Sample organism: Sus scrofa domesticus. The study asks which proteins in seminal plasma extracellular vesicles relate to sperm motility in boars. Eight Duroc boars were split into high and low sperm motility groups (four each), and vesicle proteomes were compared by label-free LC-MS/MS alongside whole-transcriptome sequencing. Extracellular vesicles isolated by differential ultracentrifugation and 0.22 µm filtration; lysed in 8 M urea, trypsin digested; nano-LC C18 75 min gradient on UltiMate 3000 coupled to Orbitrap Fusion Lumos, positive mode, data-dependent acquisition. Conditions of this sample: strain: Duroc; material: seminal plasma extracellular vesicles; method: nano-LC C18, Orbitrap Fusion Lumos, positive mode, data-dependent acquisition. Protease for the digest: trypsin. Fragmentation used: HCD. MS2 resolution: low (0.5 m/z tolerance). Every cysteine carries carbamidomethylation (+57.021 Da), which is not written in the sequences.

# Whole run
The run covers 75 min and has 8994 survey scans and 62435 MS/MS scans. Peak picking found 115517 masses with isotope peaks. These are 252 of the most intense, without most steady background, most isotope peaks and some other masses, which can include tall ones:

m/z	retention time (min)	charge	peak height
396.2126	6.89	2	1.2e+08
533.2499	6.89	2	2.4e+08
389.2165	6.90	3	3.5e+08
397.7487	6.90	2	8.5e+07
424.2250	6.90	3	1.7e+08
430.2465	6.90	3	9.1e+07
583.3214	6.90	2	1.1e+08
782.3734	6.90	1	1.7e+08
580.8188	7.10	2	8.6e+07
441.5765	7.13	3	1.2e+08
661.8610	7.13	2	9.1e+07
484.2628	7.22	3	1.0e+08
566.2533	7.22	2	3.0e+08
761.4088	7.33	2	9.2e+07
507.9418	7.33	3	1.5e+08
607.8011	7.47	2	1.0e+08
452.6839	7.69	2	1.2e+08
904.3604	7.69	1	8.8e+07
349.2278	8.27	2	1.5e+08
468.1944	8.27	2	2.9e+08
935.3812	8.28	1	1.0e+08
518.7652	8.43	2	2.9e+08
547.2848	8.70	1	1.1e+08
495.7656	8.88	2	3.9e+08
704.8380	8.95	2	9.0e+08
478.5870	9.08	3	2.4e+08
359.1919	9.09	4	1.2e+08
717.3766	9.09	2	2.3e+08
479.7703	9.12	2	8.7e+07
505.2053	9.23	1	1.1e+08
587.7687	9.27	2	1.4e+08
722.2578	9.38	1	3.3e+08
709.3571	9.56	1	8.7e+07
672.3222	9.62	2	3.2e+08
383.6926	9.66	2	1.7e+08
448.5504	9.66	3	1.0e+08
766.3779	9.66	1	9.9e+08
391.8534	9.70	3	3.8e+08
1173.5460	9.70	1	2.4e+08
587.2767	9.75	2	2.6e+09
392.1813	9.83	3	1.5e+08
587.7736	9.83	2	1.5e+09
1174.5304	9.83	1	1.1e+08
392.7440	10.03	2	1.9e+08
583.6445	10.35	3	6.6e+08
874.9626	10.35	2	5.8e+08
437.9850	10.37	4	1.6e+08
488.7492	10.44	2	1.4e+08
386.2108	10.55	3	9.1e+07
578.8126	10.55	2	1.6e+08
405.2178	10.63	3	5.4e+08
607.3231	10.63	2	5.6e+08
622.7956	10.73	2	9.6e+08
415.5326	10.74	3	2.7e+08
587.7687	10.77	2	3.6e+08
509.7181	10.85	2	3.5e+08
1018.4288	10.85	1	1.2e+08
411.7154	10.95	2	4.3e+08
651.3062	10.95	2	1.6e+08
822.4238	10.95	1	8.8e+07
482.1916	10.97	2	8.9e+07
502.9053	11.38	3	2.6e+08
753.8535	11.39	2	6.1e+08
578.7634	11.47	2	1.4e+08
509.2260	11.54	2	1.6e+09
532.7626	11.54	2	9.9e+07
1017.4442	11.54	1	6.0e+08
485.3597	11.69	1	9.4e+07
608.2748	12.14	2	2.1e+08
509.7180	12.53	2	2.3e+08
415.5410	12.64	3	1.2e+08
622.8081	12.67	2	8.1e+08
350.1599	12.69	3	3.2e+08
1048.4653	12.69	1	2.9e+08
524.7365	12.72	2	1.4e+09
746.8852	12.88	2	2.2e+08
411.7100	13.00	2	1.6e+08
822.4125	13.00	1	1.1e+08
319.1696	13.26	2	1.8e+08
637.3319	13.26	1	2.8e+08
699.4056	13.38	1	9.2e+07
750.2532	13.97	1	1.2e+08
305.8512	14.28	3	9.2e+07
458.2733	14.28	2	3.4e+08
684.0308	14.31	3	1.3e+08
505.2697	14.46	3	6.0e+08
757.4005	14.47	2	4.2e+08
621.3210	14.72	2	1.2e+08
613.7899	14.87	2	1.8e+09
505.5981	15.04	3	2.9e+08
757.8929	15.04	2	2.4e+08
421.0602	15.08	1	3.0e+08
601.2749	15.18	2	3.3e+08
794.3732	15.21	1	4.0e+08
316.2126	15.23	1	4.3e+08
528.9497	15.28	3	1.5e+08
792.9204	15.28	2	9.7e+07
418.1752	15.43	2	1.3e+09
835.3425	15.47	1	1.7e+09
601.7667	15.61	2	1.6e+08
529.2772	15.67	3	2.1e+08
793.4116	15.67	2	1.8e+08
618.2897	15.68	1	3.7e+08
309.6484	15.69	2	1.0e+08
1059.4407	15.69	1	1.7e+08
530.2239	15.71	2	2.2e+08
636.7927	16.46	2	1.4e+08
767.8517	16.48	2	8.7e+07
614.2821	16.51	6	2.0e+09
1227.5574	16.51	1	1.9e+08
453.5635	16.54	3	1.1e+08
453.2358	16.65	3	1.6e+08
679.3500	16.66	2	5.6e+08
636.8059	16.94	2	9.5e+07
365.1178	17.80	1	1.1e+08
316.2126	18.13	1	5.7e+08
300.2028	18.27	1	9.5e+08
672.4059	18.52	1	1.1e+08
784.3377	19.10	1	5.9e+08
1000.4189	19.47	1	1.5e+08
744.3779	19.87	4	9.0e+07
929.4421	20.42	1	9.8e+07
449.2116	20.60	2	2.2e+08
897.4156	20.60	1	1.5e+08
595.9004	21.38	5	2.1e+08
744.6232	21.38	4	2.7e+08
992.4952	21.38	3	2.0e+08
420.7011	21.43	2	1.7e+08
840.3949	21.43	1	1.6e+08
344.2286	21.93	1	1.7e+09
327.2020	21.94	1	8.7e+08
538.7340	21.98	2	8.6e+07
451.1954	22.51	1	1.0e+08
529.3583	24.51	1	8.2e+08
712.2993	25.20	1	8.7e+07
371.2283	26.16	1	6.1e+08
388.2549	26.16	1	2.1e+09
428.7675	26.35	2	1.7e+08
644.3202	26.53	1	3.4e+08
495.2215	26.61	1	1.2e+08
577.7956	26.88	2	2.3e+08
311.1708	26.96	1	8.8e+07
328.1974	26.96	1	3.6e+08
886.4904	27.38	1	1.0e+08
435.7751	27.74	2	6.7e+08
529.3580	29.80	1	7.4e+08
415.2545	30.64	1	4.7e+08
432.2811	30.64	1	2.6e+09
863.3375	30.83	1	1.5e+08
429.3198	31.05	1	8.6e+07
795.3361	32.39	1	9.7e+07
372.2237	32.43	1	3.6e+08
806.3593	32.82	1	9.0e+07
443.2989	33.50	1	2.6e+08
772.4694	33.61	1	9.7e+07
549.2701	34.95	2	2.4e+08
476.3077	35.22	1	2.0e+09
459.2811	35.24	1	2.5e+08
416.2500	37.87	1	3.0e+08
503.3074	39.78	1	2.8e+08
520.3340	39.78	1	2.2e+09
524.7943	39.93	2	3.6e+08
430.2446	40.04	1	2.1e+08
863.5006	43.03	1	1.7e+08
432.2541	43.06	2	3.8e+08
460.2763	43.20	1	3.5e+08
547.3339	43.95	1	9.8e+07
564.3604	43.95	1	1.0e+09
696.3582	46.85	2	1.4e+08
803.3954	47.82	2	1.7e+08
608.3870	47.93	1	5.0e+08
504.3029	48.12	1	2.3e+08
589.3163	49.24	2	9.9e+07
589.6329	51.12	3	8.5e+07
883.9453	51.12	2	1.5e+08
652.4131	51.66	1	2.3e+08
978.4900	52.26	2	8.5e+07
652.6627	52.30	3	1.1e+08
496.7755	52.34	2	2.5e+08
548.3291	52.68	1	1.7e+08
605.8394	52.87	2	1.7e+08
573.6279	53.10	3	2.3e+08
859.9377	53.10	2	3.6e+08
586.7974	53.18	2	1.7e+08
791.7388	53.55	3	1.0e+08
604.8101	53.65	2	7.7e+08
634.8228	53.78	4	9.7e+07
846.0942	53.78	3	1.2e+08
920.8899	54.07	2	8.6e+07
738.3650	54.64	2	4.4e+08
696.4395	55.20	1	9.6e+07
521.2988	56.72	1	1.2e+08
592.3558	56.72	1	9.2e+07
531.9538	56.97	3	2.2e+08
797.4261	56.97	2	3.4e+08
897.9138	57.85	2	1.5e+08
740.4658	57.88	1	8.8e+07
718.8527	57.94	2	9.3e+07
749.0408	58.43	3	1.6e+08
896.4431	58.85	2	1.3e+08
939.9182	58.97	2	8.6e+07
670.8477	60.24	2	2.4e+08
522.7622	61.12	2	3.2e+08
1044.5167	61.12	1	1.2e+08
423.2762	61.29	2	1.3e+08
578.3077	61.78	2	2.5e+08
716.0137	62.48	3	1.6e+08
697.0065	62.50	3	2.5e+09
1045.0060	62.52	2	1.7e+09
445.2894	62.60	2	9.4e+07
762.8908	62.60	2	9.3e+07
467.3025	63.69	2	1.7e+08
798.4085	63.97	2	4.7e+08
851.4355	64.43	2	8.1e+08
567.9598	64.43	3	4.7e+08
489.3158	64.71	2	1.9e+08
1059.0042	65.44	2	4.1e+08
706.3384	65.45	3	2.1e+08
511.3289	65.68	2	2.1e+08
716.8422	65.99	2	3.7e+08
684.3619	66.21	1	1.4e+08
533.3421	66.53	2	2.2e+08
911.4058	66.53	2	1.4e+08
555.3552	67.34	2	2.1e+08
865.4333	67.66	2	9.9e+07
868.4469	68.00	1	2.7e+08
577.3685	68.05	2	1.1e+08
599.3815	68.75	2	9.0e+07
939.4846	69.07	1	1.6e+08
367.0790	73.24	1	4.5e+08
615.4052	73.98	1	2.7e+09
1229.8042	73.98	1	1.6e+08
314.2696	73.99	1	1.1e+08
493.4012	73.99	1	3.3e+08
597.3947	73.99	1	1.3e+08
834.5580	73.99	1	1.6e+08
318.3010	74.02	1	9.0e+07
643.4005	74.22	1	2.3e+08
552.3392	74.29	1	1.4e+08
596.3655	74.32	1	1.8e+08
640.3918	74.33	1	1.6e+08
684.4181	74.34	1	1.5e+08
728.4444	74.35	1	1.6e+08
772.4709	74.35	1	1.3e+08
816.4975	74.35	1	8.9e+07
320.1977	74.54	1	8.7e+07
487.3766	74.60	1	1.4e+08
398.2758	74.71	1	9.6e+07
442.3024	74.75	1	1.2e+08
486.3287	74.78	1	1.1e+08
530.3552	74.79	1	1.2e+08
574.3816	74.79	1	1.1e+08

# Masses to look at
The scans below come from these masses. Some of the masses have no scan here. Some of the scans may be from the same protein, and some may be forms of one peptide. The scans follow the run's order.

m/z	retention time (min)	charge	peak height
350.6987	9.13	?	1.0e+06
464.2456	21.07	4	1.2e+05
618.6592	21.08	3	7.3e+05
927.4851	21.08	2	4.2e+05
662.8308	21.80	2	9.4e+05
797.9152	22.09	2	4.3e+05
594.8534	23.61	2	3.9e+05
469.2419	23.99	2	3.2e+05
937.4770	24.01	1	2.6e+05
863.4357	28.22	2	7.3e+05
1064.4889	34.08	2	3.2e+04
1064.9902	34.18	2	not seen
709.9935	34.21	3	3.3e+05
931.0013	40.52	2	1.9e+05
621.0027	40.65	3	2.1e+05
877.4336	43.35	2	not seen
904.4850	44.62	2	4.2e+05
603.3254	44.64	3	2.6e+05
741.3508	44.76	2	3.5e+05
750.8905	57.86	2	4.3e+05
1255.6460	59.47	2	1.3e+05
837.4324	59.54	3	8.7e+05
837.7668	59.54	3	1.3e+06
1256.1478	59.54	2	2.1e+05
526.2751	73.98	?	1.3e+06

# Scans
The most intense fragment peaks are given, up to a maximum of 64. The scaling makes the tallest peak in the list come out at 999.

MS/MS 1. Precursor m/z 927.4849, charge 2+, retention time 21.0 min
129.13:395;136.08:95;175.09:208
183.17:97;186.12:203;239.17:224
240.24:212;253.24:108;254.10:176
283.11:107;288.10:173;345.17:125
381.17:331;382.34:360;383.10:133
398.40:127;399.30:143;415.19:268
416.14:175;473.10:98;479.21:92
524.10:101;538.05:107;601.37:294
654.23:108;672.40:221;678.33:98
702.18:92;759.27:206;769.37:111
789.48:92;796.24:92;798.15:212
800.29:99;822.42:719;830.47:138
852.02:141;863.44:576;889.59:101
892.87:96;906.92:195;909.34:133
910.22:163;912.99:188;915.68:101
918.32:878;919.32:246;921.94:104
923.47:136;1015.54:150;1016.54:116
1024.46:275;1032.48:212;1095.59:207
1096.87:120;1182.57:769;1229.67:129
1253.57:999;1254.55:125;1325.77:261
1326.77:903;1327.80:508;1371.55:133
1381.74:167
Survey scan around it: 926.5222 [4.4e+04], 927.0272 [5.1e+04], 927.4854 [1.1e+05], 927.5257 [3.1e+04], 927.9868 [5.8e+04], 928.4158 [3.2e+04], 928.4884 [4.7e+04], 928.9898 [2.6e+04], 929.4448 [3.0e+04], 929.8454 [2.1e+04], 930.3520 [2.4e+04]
Annotation:
175.09 y1+ +R
345.17 y3+ +VA
678.33 y6+ +SFV
822.42 y8+ +GS
1024.46 y10+ +SD
1095.59 y11+ +A
1182.57 y12+ +S
1253.57 y13+ +A
1381.74 y14+ +K
769.37 y16++ +VG
798.15 y17++ +G
863.44 y18++ +M
473.10 b5+
601.37 b6+ +K
672.40 b7+ +A
759.27 b8+ +S
830.47 b9+ +A
1032.48 b11+ +SD
1015.54 b11-NH3+
918.32 parent-H2O++
1016.54 b11-NH3+ iso1
1254.55 y13+ iso1
Proposed sequence: KMGVGKASASDGSSFVVAR
Confidence: secure, 99%
From: Golgi-associated plant pathogenesis-related protein 1 (GLIPR2, A0A5G2QSD6)

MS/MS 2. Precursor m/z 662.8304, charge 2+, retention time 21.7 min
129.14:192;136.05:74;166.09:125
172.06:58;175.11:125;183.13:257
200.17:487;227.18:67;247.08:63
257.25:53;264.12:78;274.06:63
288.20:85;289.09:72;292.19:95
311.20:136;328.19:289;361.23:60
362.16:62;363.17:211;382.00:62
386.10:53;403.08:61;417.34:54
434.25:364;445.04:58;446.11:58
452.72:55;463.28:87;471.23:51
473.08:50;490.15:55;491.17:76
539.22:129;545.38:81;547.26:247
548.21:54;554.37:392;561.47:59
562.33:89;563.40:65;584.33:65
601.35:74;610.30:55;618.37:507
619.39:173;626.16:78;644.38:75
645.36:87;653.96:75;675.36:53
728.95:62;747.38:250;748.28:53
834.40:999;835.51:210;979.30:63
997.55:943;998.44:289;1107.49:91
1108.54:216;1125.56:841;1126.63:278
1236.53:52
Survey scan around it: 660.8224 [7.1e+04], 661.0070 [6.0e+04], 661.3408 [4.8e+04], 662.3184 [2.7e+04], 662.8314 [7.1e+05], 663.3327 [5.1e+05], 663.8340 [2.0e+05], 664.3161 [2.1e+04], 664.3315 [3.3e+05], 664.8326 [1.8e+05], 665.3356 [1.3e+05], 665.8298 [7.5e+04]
Annotation:
175.11 y1+ +R
363.17 y3+ +ST
434.25 y4+ +A
547.26 y5+ +L
618.37 y6+ +A
747.38 y7+ +E
834.40 y8+ +S
997.55 y9+ +Y
1125.56 y10+ +Q
200.17 b2+ +AQ
328.19 b3+ +Q
491.17 b4+ +Y
601.35 y6-NH3+
1107.49 y10-H2O+
1108.54 y10-NH3+
554.37 y10-H2O++
1236.53 y11-NH3+
183.13 b2-NH3+
311.20 b3-NH3+
172.06 a2+
463.28 a4+
653.96 parent-H2O++
136.05 immonium Y
548.21 y5+ iso1
619.39 y6+ iso1
748.28 y7+ iso1
835.51 y8+ iso1
998.44 y9+ iso1
1126.63 y10+ iso1
Proposed sequence: AQQYSEALASTR
Confidence: secure, 99%
From: Golgi-associated plant pathogenesis-related protein 1 (GLIPR2, A0A5G2QSD6)

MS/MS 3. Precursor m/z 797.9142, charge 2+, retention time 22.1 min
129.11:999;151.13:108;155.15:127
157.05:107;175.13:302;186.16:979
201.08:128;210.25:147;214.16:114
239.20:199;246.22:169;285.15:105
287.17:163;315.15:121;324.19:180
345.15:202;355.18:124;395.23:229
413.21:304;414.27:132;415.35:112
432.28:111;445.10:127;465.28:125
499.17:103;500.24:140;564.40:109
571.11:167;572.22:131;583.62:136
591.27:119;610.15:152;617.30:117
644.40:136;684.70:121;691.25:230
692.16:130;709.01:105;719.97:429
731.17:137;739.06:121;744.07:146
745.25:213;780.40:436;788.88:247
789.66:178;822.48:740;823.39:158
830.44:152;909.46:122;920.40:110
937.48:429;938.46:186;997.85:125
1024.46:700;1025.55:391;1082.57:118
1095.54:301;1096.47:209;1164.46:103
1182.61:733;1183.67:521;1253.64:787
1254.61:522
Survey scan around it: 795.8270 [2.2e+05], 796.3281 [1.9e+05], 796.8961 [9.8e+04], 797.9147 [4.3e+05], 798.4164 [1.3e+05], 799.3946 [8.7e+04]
Relative to scan 1, this peptide measures about 259.14 Da lighter. Recurring here: scan 1's y1+, y3+, y8+, y10+, y11+, y12+ and y13+. Moved by the same mass: scan 1's b5+ to 214.16 (b3+ here), b7+ to 413.21 (b5+ here), b8+ to 500.24 (b6+ here).
Annotation:
175.13 y1+ +R
246.22 y2+ +A
345.15 y3+ +V
591.27 y5+ +FV
822.48 y8+ +GSS
937.48 y9+ +D
1024.46 y10+ +S
1095.54 y11+ +A
1182.61 y12+ +S
1253.64 y13+ +A
719.97 y15++ +GK
157.05 b2+ +GV
214.16 b3+ +G
413.21 b5+ +KA
500.24 b6+ +S
830.44 b10+
920.40 y9-NH3+
324.19 b4-H2O+
395.23 b5-H2O+
129.11 a2+
186.16 a3+
788.88 parent-H2O++
823.39 y8+ iso1
938.46 y9+ iso1
1025.55 y10+ iso1
1096.47 y11+ iso1
1183.67 y12+ iso1
1254.61 y13+ iso1
Proposed sequence: GVGKASASDGSSFVVAR
Confidence: secure, 99%
From: Golgi-associated plant pathogenesis-related protein 1 (GLIPR2, A0A5G2QSD6)

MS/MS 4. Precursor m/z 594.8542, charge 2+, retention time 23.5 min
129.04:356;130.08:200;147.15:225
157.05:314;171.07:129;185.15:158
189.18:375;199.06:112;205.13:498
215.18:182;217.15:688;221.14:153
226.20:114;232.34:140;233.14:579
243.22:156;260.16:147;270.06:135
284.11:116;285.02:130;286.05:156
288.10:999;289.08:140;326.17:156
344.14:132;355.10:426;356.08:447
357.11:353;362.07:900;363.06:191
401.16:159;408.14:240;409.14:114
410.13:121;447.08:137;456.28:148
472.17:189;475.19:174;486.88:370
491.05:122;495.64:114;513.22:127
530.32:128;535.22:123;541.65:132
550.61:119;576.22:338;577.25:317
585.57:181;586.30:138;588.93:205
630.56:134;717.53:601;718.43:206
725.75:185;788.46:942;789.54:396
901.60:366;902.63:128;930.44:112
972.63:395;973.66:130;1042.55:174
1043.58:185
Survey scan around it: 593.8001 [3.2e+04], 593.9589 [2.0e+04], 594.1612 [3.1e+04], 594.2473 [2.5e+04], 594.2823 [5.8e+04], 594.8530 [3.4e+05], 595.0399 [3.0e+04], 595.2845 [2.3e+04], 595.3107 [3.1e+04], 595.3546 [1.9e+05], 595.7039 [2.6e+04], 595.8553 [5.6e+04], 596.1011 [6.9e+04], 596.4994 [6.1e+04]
Annotation:
147.15 y1+ +K
630.56 y5+
717.53 y6+ +S
788.46 y7+ +A
901.60 y8+ +L
972.63 y9+ +A
486.88 y9++
217.15 b2+ +SE
288.10 b3+ +A
401.16 b4+ +L
472.17 b5+ +A
1042.55 b10+
129.04 y1-H2O+
243.22 y2-NH3+
199.06 b2-H2O+
270.06 b3-H2O+
189.18 a2+
260.16 a3+ or y2+
718.43 y6+ iso1
789.54 y7+ iso1
902.63 y8+ iso1
973.66 y9+ iso1
Proposed sequence: SEALASTRILK
Confidence: secure, 99%
From: Golgi-associated plant pathogenesis-related protein 1 (GLIPR2, A0A5G2QSD6)

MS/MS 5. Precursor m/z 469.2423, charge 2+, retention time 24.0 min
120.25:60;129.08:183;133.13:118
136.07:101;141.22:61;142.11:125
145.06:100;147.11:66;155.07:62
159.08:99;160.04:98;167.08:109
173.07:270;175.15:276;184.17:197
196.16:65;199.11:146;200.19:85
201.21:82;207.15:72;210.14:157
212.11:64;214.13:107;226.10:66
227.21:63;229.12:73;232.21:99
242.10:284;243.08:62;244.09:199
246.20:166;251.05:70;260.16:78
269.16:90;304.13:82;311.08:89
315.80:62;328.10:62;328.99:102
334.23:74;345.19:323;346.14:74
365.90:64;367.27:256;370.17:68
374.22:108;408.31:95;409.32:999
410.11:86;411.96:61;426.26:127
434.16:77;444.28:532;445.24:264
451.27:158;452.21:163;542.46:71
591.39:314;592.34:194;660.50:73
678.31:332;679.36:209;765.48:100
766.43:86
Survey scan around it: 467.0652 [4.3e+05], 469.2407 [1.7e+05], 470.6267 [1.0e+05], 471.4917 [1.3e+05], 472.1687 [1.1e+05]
Relative to scan 3, the neutral mass is about 657.34 Da lighter. Recurring here: scan 3's y1+, y2+, y3+ and y5+. Moved by the same mass: scan 3's b10+ to 173.07 (b2+ here).
Annotation:
175.15 y1+ +R
246.20 y2+ +A
345.19 y3+ +V
444.28 y4+ +V
591.39 y5+ +F
678.31 y6+ +S
765.48 y7+ +S
411.96 y8++ +G
173.07 b2+ +DG
260.16 b3+ +S
229.12 y2-NH3+
660.50 y6-H2O+
155.07 b2-H2O+
242.10 b3-H2O+
145.06 a2+
Proposed sequence: DGSSFVVAR
Confidence: secure, 99%
From: Golgi-associated plant pathogenesis-related protein 1 (GLIPR2, A0A5G2QSD6)

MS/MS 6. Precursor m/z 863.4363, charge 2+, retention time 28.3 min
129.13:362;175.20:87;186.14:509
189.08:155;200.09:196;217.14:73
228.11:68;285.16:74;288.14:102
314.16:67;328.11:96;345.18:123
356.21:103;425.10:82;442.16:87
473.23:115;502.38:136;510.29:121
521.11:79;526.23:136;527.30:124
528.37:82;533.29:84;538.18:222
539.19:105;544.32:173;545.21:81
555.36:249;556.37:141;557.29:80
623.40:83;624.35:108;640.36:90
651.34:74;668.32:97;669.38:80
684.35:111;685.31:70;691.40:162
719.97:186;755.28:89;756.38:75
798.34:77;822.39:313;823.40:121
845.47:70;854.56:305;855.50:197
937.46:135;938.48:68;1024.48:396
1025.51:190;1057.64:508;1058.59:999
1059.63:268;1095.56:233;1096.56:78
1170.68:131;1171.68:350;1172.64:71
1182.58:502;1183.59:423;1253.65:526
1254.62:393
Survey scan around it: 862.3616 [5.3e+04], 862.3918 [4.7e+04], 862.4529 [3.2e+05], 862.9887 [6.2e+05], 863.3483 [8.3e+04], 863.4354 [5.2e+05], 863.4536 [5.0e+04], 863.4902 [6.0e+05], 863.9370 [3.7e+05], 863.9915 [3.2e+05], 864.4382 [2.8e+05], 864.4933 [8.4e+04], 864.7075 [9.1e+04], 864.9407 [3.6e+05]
Compared with scan 1, the neutral mass is about 128.10 Da lighter. The peaks in common include scan 1's y1+, y8+, y10+, y11+, y12+ and y13+. Shifted by that mass: scan 1's b6+ to 473.23 (b5+ here), b7+ to 544.32 (b6+ here).
Annotation:
175.20 y1+ +R
822.39 y8+
937.46 y9+ +D
1024.48 y10+ +S
1095.56 y11+ +A
1182.58 y12+ +S
1253.65 y13+ +A
719.97 y15++ +GK
189.08 b2+ +MG
288.14 b3+ +V
473.23 b5+ +GK
544.32 b6+ +A
228.11 y2-H2O+
526.23 b6-H2O+
684.35 b8-H2O+
328.11 y3-NH3+ or b4-NH3+
345.18 b4+ or y3+
691.40 y14++ or b15++
854.56 parent-H2O++
545.21 b6+ iso1
823.40 y8+ iso1
938.48 y9+ iso1
1025.51 y10+ iso1
1096.56 y11+ iso1
1183.59 y12+ iso1
1254.62 y13+ iso1
Proposed sequence: MGVGKASASDGSSFVVAR
Confidence: secure, 99%
From: Golgi-associated plant pathogenesis-related protein 1 (GLIPR2, A0A5G2QSD6)

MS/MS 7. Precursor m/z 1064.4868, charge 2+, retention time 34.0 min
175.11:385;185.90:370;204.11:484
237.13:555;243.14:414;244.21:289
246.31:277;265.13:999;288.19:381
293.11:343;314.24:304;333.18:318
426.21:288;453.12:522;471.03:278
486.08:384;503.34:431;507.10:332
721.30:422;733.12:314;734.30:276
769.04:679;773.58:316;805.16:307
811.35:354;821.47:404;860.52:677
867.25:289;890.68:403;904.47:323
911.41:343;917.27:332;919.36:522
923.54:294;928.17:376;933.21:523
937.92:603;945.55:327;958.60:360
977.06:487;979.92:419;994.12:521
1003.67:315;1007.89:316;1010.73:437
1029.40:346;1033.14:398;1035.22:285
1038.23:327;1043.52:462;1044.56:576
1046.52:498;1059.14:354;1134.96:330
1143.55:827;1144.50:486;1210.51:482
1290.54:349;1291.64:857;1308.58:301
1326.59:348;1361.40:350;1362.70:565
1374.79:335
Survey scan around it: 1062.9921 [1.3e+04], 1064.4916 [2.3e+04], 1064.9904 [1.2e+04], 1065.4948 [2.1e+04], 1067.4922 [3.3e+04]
Annotation:
175.11 y1+ +R
288.19 y2+ +L
1143.55 y10+
1290.54 y11+ +F
1361.40 y12+ +A
867.25 y15++ +ENK
265.13 b2+ +TY
923.54 y16-H2O++
507.10 b4-H2O+
237.13 a2+
1144.50 y10+ iso1
Proposed sequence: TYMENKAFSMDEHNAALR
Confidence: probable, 90%
From: G protein-coupled receptor class C group 5 member B (GPRC5B, A0A8D1MV48)

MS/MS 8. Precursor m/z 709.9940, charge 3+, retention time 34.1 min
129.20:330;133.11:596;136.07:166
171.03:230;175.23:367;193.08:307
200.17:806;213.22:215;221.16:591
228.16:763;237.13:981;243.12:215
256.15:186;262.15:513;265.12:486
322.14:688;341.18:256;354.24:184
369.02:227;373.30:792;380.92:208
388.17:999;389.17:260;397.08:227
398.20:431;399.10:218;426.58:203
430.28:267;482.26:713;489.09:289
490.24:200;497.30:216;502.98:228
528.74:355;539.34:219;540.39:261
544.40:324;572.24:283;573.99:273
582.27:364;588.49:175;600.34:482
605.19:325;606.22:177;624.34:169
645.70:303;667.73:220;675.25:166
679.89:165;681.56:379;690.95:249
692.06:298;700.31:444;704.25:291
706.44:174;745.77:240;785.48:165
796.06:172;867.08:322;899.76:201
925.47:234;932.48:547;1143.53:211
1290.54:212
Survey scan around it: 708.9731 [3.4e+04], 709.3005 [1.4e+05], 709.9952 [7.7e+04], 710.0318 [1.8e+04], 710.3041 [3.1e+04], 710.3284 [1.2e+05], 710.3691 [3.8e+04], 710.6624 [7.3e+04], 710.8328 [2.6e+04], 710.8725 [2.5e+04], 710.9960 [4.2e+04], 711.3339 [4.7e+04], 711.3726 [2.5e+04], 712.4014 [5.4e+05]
The same neutral mass as scan 7, at another charge and at about the same time. The peaks in common include scan 7's b2+, y1+, y10+, y11+ and y15++.
Annotation:
175.23 y1+ +R
430.28 y4+ +AAL
544.40 y5+ +N
925.47 y8+ +DEH
528.74 y9++ +M
1143.53 y10+ +S
572.24 y10++
1290.54 y11+ +F
645.70 y11++
745.77 y13++ +KA
867.08 y15++ +EN
932.48 y16++ +M
265.12 b2+ +TY
237.13 a2+
341.18 y6++ or y3-H2O+
497.30 a4+ or y13+++
681.56 y6+ or y12++
704.25 parent-H2O+++
136.07 immonium Y
Proposed sequence: TYMENKAFSMDEHNAALR
Confidence: secure, 99%
From: G protein-coupled receptor class C group 5 member B (GPRC5B, A0A8D1MV48)

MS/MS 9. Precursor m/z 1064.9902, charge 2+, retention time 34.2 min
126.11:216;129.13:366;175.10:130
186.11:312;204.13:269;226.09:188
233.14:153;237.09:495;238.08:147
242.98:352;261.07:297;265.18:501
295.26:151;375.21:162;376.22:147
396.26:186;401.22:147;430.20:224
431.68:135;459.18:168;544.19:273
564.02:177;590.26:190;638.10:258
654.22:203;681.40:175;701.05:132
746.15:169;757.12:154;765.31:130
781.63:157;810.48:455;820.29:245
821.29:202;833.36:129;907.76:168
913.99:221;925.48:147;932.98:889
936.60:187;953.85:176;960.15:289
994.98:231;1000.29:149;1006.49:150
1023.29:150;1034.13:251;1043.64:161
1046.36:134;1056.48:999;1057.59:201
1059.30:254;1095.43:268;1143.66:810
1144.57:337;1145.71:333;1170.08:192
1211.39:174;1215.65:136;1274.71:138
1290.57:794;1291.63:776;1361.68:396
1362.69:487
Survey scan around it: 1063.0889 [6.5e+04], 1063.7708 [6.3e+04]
Annotation:
175.10 y1+ +R
430.20 y4+ +AAL
544.19 y5+ +N
681.40 y6+ +H
810.48 y7+ +E
925.48 y8+ +D
1056.48 y9+ +M
1143.66 y10+ +S
1290.57 y11+ +F
1361.68 y12+ +A
265.18 b2+ +TY
396.26 b3+ +M
820.29 b7-H2O+
237.09 a2+
1057.59 y9+ iso1
1144.57 y10+ iso1
1291.63 y11+ iso1
Proposed sequence: TYMENKAFSMDEHNAALR as its M+1 isotope
Confidence: secure, 98%
From: G protein-coupled receptor class C group 5 member B (GPRC5B, A0A8D1MV48)

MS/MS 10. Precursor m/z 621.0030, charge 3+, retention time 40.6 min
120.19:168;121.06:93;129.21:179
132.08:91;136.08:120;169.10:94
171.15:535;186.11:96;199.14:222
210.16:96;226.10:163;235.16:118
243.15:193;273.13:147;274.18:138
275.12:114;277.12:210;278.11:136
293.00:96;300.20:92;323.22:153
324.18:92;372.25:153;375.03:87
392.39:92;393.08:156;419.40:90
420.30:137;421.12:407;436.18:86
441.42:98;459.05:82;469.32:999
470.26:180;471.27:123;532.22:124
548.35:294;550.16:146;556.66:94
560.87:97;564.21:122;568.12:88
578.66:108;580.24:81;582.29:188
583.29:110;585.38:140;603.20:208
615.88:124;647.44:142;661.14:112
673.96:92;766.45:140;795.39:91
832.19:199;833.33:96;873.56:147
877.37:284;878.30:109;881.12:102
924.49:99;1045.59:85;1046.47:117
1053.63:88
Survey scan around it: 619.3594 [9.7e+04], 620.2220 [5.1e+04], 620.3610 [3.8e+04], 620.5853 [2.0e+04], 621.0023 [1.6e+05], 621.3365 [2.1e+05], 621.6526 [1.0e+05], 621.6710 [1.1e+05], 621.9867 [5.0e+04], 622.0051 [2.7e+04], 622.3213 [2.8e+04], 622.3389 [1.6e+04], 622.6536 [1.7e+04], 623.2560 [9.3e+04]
Annotation:
372.25 y3+ +PKK
469.32 y4+ +P
582.29 y5+ +L
795.39 y7+ +NV
924.49 y8+ +E
1053.63 y9+ +E
832.19 y14++
199.14 b2+ +VV
441.42 b4+ +NQ
661.14 b6+ +GY
171.15 a2+
120.19 immonium F
136.08 immonium Y
470.26 y4+ iso1
Proposed sequence: VVNQGYFEENVLPPKK
Confidence: secure, 99%
From: Golgi-associated plant pathogenesis-related protein 1 (GLIPR2, A0A5G2QSD6)

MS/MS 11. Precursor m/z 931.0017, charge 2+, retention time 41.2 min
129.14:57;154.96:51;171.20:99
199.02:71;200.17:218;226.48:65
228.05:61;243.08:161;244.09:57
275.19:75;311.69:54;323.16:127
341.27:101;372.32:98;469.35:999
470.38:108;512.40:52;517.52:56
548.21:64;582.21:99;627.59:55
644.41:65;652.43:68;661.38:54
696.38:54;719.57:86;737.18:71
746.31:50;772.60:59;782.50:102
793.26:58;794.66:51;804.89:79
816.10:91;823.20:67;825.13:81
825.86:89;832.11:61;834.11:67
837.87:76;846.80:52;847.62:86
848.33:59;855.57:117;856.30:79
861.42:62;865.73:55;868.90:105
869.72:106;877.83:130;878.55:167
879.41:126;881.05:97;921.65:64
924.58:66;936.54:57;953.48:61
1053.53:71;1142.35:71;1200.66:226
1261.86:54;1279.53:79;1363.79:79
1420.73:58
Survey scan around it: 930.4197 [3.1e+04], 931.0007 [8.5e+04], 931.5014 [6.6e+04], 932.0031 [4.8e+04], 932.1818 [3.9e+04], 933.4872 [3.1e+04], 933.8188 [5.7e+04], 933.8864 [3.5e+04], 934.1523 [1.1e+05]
The same neutral mass as scan 10, at another charge. Recurring here: that scan's b2+, b6+, y3+, y4+, y5+, y8+, y9+ and y14++.
Annotation:
275.19 y2+ +KK
372.32 y3+ +P
469.35 y4+ +P
582.21 y5+ +L
924.58 y8+ +ENV
1053.53 y9+ +E
1200.66 y10+ +F
1363.79 y11+ +Y
1420.73 y12+ +G
832.11 y14++ +NQ
199.02 b2+ +VV
661.38 b6+
1279.53 b11+
129.14 y1-H2O+
644.41 b6-NH3+
171.20 a2+
470.38 y4+ iso1
Proposed sequence: VVNQGYFEENVLPPKK
Confidence: secure, 99%
From: Golgi-associated plant pathogenesis-related protein 1 (GLIPR2, A0A5G2QSD6)

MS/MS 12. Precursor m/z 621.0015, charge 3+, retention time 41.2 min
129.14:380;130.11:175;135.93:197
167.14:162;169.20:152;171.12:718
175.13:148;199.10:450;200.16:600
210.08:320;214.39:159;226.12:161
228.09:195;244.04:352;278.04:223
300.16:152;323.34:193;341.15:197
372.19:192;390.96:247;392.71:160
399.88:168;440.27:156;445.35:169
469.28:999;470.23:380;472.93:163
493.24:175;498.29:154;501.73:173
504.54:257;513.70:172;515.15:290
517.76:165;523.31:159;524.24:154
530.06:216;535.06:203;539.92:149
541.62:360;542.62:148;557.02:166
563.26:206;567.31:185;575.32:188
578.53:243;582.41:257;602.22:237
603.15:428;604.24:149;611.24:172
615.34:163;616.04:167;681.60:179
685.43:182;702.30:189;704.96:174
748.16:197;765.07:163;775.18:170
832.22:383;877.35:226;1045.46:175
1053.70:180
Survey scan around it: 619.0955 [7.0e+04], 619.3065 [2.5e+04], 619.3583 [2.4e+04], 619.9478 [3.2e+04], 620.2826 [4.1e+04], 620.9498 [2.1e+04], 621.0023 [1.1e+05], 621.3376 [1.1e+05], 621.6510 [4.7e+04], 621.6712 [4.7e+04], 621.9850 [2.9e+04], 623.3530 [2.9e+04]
Same precursor as scan 10. Shared peaks include that scan's b2+, y3+, y4+, y5+, y9+ and y14++.
Annotation:
372.19 y3+ +PKK
469.28 y4+ +P
582.41 y5+ +L
681.60 y6+ +V
1053.70 y9+ +EEN
775.18 y13++
832.22 y14++ +N
199.10 b2+ +VV
498.29 b5+ +NQG
129.14 y1-H2O+
171.12 a2+
615.34 parent-H2O+++
135.93 immonium Y
470.23 y4+ iso1
Proposed sequence: VVNQGYFEENVLPPKK
Confidence: secure, 98%
From: Golgi-associated plant pathogenesis-related protein 1 (GLIPR2, A0A5G2QSD6)

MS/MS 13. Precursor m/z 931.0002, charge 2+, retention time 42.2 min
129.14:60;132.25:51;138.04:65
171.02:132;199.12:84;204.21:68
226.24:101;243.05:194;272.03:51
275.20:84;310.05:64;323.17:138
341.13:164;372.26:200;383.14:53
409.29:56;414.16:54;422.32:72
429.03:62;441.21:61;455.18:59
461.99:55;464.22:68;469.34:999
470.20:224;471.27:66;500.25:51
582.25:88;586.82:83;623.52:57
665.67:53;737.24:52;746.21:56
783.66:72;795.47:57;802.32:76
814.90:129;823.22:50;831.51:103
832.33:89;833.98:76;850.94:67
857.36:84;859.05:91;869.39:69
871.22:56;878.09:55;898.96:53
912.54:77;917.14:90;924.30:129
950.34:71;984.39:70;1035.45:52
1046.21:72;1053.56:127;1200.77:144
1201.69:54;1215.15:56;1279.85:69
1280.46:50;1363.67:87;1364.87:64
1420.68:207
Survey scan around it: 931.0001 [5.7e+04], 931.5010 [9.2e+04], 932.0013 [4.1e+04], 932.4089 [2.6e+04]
Same neutral mass as scan 10, at another charge, but 2 min later. The peaks in common include that scan's b2+, b4+, y3+, y4+, y5+, y7+ and y9+.
Annotation:
275.20 y2+ +KK
372.26 y3+ +P
469.34 y4+ +P
582.25 y5+ +L
795.47 y7+ +NV
1053.56 y9+ +EE
1200.77 y10+ +F
1363.67 y11+ +Y
1420.68 y12+ +G
199.12 b2+ +VV
441.21 b4+ +NQ
129.14 y1-H2O+
171.02 a2+
470.20 y4+ iso1
1201.69 y10+ iso1
1364.87 y11+ iso1
Proposed sequence: VVNQGYFEENVLPPKK
Confidence: secure, 99%
From: Golgi-associated plant pathogenesis-related protein 1 (GLIPR2, A0A5G2QSD6)

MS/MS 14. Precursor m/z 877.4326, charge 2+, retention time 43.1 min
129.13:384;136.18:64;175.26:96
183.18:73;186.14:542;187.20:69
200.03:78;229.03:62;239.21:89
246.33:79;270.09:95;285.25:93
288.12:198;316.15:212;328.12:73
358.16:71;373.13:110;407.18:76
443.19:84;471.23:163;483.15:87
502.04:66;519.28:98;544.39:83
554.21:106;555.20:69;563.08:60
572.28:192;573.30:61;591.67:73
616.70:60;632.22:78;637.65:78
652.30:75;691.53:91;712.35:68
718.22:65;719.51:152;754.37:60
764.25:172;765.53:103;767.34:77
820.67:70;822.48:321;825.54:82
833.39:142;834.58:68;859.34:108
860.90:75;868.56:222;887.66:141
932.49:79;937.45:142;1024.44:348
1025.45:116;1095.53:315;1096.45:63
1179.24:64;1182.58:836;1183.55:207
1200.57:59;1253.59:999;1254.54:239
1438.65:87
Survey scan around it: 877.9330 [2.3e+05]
Compared with scan 6, the neutral mass is about 27.99 Da heavier. The peaks in common include that scan's y1+, y8+, y9+, y10+, y11+, y12+ and y13+. Shifted by that mass: that scan's b3+ to 316.15, b6+ to 572.28.
Annotation:
175.26 y1+ +R
246.33 y2+ +A
765.53 y7+
822.48 y8+ +G
937.45 y9+ +D
1024.44 y10+ +S
1095.53 y11+ +A
1182.58 y12+ +S
1253.59 y13+ +A
691.53 y14++ +K
1438.65 y15+ +G
316.15 b3+ +(+27.99)-MGV
373.13 b4+ +G
572.28 b6+ +KA
932.49 b10+
229.03 y2-NH3+
328.12 y3-NH3+
200.03 b2-NH3+
483.15 b5-H2O+
554.21 b6-H2O+
712.35 b8-H2O+
288.12 a3+
544.39 a6+
868.56 parent-H2O++
1025.45 y10+ iso1
1096.45 y11+ iso1
1183.55 y12+ iso1
1254.54 y13+ iso1
Proposed sequence: (+27.99)-MGVGKASASDGSSFVVAR
Confidence: probable, 85%
From: Golgi-associated plant pathogenesis-related protein 1 (GLIPR2, A0A5G2QSD6)

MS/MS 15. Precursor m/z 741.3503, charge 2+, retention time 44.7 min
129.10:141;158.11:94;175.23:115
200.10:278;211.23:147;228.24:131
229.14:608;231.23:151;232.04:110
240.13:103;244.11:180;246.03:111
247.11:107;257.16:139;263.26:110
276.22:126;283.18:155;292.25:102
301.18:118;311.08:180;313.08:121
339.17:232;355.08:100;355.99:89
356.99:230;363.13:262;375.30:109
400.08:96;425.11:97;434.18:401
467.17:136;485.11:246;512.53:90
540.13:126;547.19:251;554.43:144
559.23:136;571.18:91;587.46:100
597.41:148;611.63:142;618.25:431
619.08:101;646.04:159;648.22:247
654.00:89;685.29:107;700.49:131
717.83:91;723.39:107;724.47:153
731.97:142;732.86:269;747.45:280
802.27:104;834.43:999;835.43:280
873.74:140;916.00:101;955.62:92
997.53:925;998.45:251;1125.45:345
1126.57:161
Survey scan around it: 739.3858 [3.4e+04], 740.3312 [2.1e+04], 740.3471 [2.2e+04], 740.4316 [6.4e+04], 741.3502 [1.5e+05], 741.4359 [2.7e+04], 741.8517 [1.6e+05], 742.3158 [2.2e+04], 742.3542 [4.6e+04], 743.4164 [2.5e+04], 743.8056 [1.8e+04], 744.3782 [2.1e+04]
Relative to scan 2, the neutral mass is about 157.04 Da heavier. Shared peaks include scan 2's y3+, y4+, y5+, y6+, y7+, y8+, y9+ and y10+. Shifted by that mass: scan 2's b2+ to 356.99 (b3+ here), b3+ to 485.11 (b4+ here), b4+ to 648.22 (b5+ here).
Annotation:
175.23 y1+ +R
276.22 y2+ +T
363.13 y3+ +S
434.18 y4+ +A
547.19 y5+ +L
618.25 y6+ +A
747.45 y7+ +E
834.43 y8+ +S
997.53 y9+ +Y
1125.45 y10+ +Q
229.14 b2+ +(+27.99)-EA
356.99 b3+ +Q
485.11 b4+ +Q
648.22 b5+ +Y
339.17 b3-H2O+
467.17 b4-H2O+
158.11 b1+ or y1-NH3+
619.08 y6+ iso1
835.43 y8+ iso1
998.45 y9+ iso1
1126.57 y10+ iso1
Proposed sequence: (+27.99)-EAQQYSEALASTR
Confidence: probable, 85%
From: Golgi-associated plant pathogenesis-related protein 1 (GLIPR2, A0A5G2QSD6)

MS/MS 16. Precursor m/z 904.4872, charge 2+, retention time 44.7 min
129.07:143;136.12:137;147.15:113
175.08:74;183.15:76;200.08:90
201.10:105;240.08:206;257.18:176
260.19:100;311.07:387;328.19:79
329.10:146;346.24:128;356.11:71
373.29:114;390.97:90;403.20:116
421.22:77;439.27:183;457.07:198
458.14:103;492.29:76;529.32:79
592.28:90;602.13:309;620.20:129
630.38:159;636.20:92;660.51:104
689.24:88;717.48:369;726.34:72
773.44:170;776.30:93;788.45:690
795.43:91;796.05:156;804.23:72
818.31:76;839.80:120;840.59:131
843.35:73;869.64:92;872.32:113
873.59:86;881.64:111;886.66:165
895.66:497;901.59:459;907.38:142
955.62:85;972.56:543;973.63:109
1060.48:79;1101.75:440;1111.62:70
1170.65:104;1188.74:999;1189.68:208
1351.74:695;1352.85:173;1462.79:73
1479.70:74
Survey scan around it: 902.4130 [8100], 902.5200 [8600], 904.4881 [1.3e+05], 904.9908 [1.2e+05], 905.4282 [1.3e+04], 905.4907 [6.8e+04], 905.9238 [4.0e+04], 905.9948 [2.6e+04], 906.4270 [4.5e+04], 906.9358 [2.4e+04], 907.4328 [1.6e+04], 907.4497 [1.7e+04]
Against scan 4, the neutral mass is about 619.27 Da heavier. Recurring here: scan 4's y1+, y5+, y6+, y7+, y8+ and y9+. Moved by the same mass: that scan's b3+ to 907.38 (b8+ here).
Annotation:
147.15 y1+ +K
260.19 y2+ +L
373.29 y3+ +I
529.32 y4+ +R
630.38 y5+ +T
717.48 y6+ +S
788.45 y7+ +A
901.59 y8+ +L
972.56 y9+ +A
1101.75 y10+ +E
1188.74 y11+ +S
1351.74 y12+ +Y
1479.70 y13+ +Q
201.10 b2+ +EA
329.10 b3+ +Q
457.07 b4+ +Q
620.20 b5+ +Y
907.38 b8+ +SEA
129.07 y1-H2O+
356.11 y3-NH3+
955.62 y9-NH3+
1170.65 y11-H2O+
1462.79 y13-NH3+
795.43 y14-H2O++
183.15 b2-H2O+
311.07 b3-H2O+
439.27 b4-H2O+
602.13 b5-H2O+
689.24 b6-H2O+
818.31 b7-H2O+
592.28 a5+
895.66 parent-H2O++
136.12 immonium Y
973.63 y9+ iso1
1189.68 y11+ iso1
1352.85 y12+ iso1
Proposed sequence: EAQQYSEALASTRILK
Confidence: secure, 99%
From: Golgi-associated plant pathogenesis-related protein 1 (GLIPR2, A0A5G2QSD6)

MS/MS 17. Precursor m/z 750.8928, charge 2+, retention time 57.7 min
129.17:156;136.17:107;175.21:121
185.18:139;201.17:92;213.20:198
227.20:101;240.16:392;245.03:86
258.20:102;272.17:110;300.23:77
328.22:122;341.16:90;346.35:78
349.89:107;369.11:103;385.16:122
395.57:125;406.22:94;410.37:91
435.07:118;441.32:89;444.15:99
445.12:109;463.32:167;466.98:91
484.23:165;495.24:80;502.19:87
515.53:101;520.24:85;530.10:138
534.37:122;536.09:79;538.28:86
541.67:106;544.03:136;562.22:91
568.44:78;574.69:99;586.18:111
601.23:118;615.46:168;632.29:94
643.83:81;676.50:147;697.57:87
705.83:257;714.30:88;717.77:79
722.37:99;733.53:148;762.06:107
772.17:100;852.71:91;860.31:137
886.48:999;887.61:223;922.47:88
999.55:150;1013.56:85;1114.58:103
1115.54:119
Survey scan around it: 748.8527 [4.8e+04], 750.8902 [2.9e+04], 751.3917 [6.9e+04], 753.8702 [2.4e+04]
Annotation:
175.21 y1+ +R
272.17 y2+ +P
385.16 y3+ +L
676.50 y5+ +YQ
886.48 y7+ +PL
999.55 y8+ +L
1114.58 y9+ +D
258.20 b2+ +EQ
502.19 b4+ +ED
615.46 b5+ +L
495.24 y4-H2O+
240.16 b2-H2O+
369.11 b3-H2O+
484.23 b4-H2O+
136.17 immonium Y
887.61 y7+ iso1
Proposed sequence: EQEDLPLYQLPR
Confidence: secure, 99%
From: InaD-like protein (PATJ, A0A8D1B223)

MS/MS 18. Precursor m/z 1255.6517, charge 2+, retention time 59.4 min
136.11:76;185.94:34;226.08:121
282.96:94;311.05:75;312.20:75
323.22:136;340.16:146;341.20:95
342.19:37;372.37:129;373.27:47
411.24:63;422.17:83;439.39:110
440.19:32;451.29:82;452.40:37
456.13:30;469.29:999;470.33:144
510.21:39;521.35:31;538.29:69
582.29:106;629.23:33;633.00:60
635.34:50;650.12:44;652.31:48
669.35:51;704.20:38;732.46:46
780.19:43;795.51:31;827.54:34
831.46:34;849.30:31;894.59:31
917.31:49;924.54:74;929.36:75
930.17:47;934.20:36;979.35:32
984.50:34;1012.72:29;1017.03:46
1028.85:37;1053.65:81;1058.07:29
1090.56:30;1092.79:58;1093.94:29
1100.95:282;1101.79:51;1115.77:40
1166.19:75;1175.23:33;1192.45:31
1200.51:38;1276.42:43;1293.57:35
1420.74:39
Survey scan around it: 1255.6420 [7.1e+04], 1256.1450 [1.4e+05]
Against scan 11, the neutral mass is about 649.30 Da heavier. The peaks in common include scan 11's y3+, y4+, y5+, y8+, y9+, y10+ and y12+.
Annotation:
372.37 y3+ +PKK
469.29 y4+ +P
582.29 y5+ +L
795.51 y7+ +NV
924.54 y8+ +E
1053.65 y9+ +E
1200.51 y10+ +F
1420.74 y12+ +GY
1100.95 y20++
311.05 b2+ +YF
650.12 b6+
1090.56 b10+
732.46 b7-NH3+
831.46 b8-NH3+
1293.57 b12-NH3+
282.96 a2+
451.29 y4-H2O+ or a4+
470.33 y4+ iso1
Proposed sequence: YFPAGNVVNQGYFEENVLPPKK
Confidence: probable, 90%
From: Golgi-associated plant pathogenesis-related protein 1 (GLIPR2, A0A5G2QSD6)

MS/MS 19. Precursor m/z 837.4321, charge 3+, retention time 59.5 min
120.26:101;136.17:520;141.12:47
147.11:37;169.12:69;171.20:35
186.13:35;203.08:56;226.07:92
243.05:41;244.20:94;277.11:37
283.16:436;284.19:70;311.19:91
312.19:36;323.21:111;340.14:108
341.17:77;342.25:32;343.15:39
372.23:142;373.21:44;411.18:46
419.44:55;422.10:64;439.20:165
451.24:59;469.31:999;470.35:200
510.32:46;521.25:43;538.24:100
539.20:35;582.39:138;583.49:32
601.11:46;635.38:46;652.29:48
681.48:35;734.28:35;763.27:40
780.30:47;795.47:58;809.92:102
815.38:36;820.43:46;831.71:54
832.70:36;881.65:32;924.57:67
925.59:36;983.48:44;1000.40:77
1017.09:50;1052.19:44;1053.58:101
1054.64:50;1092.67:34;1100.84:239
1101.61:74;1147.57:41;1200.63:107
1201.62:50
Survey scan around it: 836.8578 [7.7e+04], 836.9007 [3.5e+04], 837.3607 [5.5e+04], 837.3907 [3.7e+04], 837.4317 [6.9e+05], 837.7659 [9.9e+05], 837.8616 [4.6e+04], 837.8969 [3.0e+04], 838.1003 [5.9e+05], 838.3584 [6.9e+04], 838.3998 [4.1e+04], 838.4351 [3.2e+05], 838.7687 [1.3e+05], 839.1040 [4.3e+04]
Same neutral mass as scan 18, in a different charge state and at about the same time. The peaks in common include that scan's y3+, y4+, y5+, y7+, y8+, y9+, y10+ and y20++.
Annotation:
147.11 y1+ +K
372.23 y3+ +PK
469.31 y4+ +P
582.39 y5+ +L
681.48 y6+ +V
795.47 y7+ +N
924.57 y8+ +E
1053.58 y9+ +E
1200.63 y10+ +F
881.65 y15++
1052.19 y19++
1100.84 y20++ +P
311.19 b2+ +YF
1147.57 b11+
283.16 a2+
820.43 a8+
120.26 immonium F
136.17 immonium Y
373.21 y3+ iso1
470.35 y4+ iso1
583.49 y5+ iso1
925.59 y8+ iso1
1054.64 y9+ iso1
1201.62 y10+ iso1
Proposed sequence: YFPAGNVVNQGYFEENVLPPKK
Confidence: secure, 98%
From: Golgi-associated plant pathogenesis-related protein 1 (GLIPR2, A0A5G2QSD6)

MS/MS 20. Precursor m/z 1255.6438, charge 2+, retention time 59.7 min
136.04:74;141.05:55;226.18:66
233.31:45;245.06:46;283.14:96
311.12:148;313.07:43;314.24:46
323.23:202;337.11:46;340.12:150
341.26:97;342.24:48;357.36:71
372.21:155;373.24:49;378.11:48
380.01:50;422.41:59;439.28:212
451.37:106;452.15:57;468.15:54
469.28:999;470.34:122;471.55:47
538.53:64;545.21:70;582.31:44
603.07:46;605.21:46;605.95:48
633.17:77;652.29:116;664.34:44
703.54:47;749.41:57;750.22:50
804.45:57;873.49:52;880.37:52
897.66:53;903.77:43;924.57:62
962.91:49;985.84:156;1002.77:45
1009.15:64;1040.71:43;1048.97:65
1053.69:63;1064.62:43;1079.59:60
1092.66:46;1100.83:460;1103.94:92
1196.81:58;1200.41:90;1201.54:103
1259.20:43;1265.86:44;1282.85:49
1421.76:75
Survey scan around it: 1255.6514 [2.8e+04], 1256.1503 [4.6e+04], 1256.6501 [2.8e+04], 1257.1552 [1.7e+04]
The same neutral mass as scan 19, at another charge and at about the same time. Recurring here: scan 19's b2+, y3+, y4+, y5+, y8+, y9+, y10+ and y20++.
Annotation:
372.21 y3+ +PKK
469.28 y4+ +P
582.31 y5+ +L
924.57 y8+ +ENV
1053.69 y9+ +E
1200.41 y10+ +F
1100.83 y20++
311.12 b2+ +YF
749.41 b7+
664.34 y6-NH3+
633.17 b6-NH3+
283.14 a2+
451.37 y4-H2O+ or a4+
373.24 y3+ iso1
470.34 y4+ iso1
Proposed sequence: YFPAGNVVNQGYFEENVLPPKK
Confidence: probable, 90%
From: Golgi-associated plant pathogenesis-related protein 1 (GLIPR2, A0A5G2QSD6)

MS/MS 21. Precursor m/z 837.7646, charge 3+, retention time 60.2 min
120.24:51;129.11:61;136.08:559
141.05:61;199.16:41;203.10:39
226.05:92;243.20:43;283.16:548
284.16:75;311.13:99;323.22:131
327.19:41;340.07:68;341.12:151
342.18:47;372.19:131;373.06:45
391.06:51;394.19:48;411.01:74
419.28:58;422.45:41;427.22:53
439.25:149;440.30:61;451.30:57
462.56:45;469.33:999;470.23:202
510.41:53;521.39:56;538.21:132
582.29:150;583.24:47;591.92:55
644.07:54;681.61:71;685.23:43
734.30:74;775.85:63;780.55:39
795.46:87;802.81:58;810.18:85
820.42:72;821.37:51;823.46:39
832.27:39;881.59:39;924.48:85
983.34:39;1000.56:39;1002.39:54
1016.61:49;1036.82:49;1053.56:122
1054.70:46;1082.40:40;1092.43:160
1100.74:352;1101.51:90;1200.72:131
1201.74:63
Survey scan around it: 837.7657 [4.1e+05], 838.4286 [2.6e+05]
Annotation:
372.19 y3+ +PKK
469.33 y4+ +P
582.29 y5+ +L
341.12 y6++ +V
795.46 y7+ +N
924.48 y8+ +E
1053.56 y9+ +E
1200.72 y10+ +F
881.59 y15++
1016.61 y18++ +GNV
1100.74 y20++ +PA
311.13 b2+ +YF
129.11 y1-H2O+
451.30 y4-H2O+
283.16 a2+
820.42 a8+
136.08 immonium Y
373.06 y3+ iso1
470.23 y4+ iso1
583.24 y5+ iso1
1054.70 y9+ iso1
1201.74 y10+ iso1
Proposed sequence: YFPAGNVVNQGYFEENVLPPKK as its M+1 isotope
Confidence: probable, 90%
From: Golgi-associated plant pathogenesis-related protein 1 (GLIPR2, A0A5G2QSD6)

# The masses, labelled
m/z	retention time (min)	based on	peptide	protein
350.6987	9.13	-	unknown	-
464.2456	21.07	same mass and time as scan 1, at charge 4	KMGVGKASASDGSSFVVAR	GLIPR2
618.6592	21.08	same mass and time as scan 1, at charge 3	KMGVGKASASDGSSFVVAR	GLIPR2
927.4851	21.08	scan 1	KMGVGKASASDGSSFVVAR	GLIPR2
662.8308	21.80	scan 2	AQQYSEALASTR	GLIPR2
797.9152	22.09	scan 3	GVGKASASDGSSFVVAR	GLIPR2
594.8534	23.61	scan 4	SEALASTRILK	GLIPR2
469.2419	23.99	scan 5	DGSSFVVAR	GLIPR2
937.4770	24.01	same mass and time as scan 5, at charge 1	DGSSFVVAR	GLIPR2
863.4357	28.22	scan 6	MGVGKASASDGSSFVVAR	GLIPR2
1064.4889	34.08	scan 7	TYMENKAFSMDEHNAALR	GPRC5B
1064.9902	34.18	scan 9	TYMENKAFSMDEHNAALR as its M+1 isotope	GPRC5B
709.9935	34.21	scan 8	TYMENKAFSMDEHNAALR	GPRC5B
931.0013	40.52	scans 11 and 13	VVNQGYFEENVLPPKK	GLIPR2
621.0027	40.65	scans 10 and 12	VVNQGYFEENVLPPKK	GLIPR2
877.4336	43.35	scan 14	(+27.99)-MGVGKASASDGSSFVVAR	GLIPR2
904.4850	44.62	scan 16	EAQQYSEALASTRILK	GLIPR2
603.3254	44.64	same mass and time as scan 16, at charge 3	EAQQYSEALASTRILK	GLIPR2
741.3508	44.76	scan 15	(+27.99)-EAQQYSEALASTR	GLIPR2
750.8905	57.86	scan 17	EQEDLPLYQLPR	PATJ
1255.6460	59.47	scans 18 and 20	YFPAGNVVNQGYFEENVLPPKK	GLIPR2
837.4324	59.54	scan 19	YFPAGNVVNQGYFEENVLPPKK	GLIPR2
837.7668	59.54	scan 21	YFPAGNVVNQGYFEENVLPPKK as its M+1 isotope	GLIPR2
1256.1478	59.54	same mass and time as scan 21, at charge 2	YFPAGNVVNQGYFEENVLPPKK as its M+1 isotope	GLIPR2
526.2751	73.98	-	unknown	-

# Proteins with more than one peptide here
- Scans 1, 2, 3, 4, 5, 6, 10, 11, 12, 13, 14, 15, 16, 18, 19, 20 and 21: 10 peptides of Golgi-associated plant pathogenesis-related protein 1 (GLIPR2, A0A5G2QSD6). These scans cover residues 87-102 and 163-203 of its 203 residues.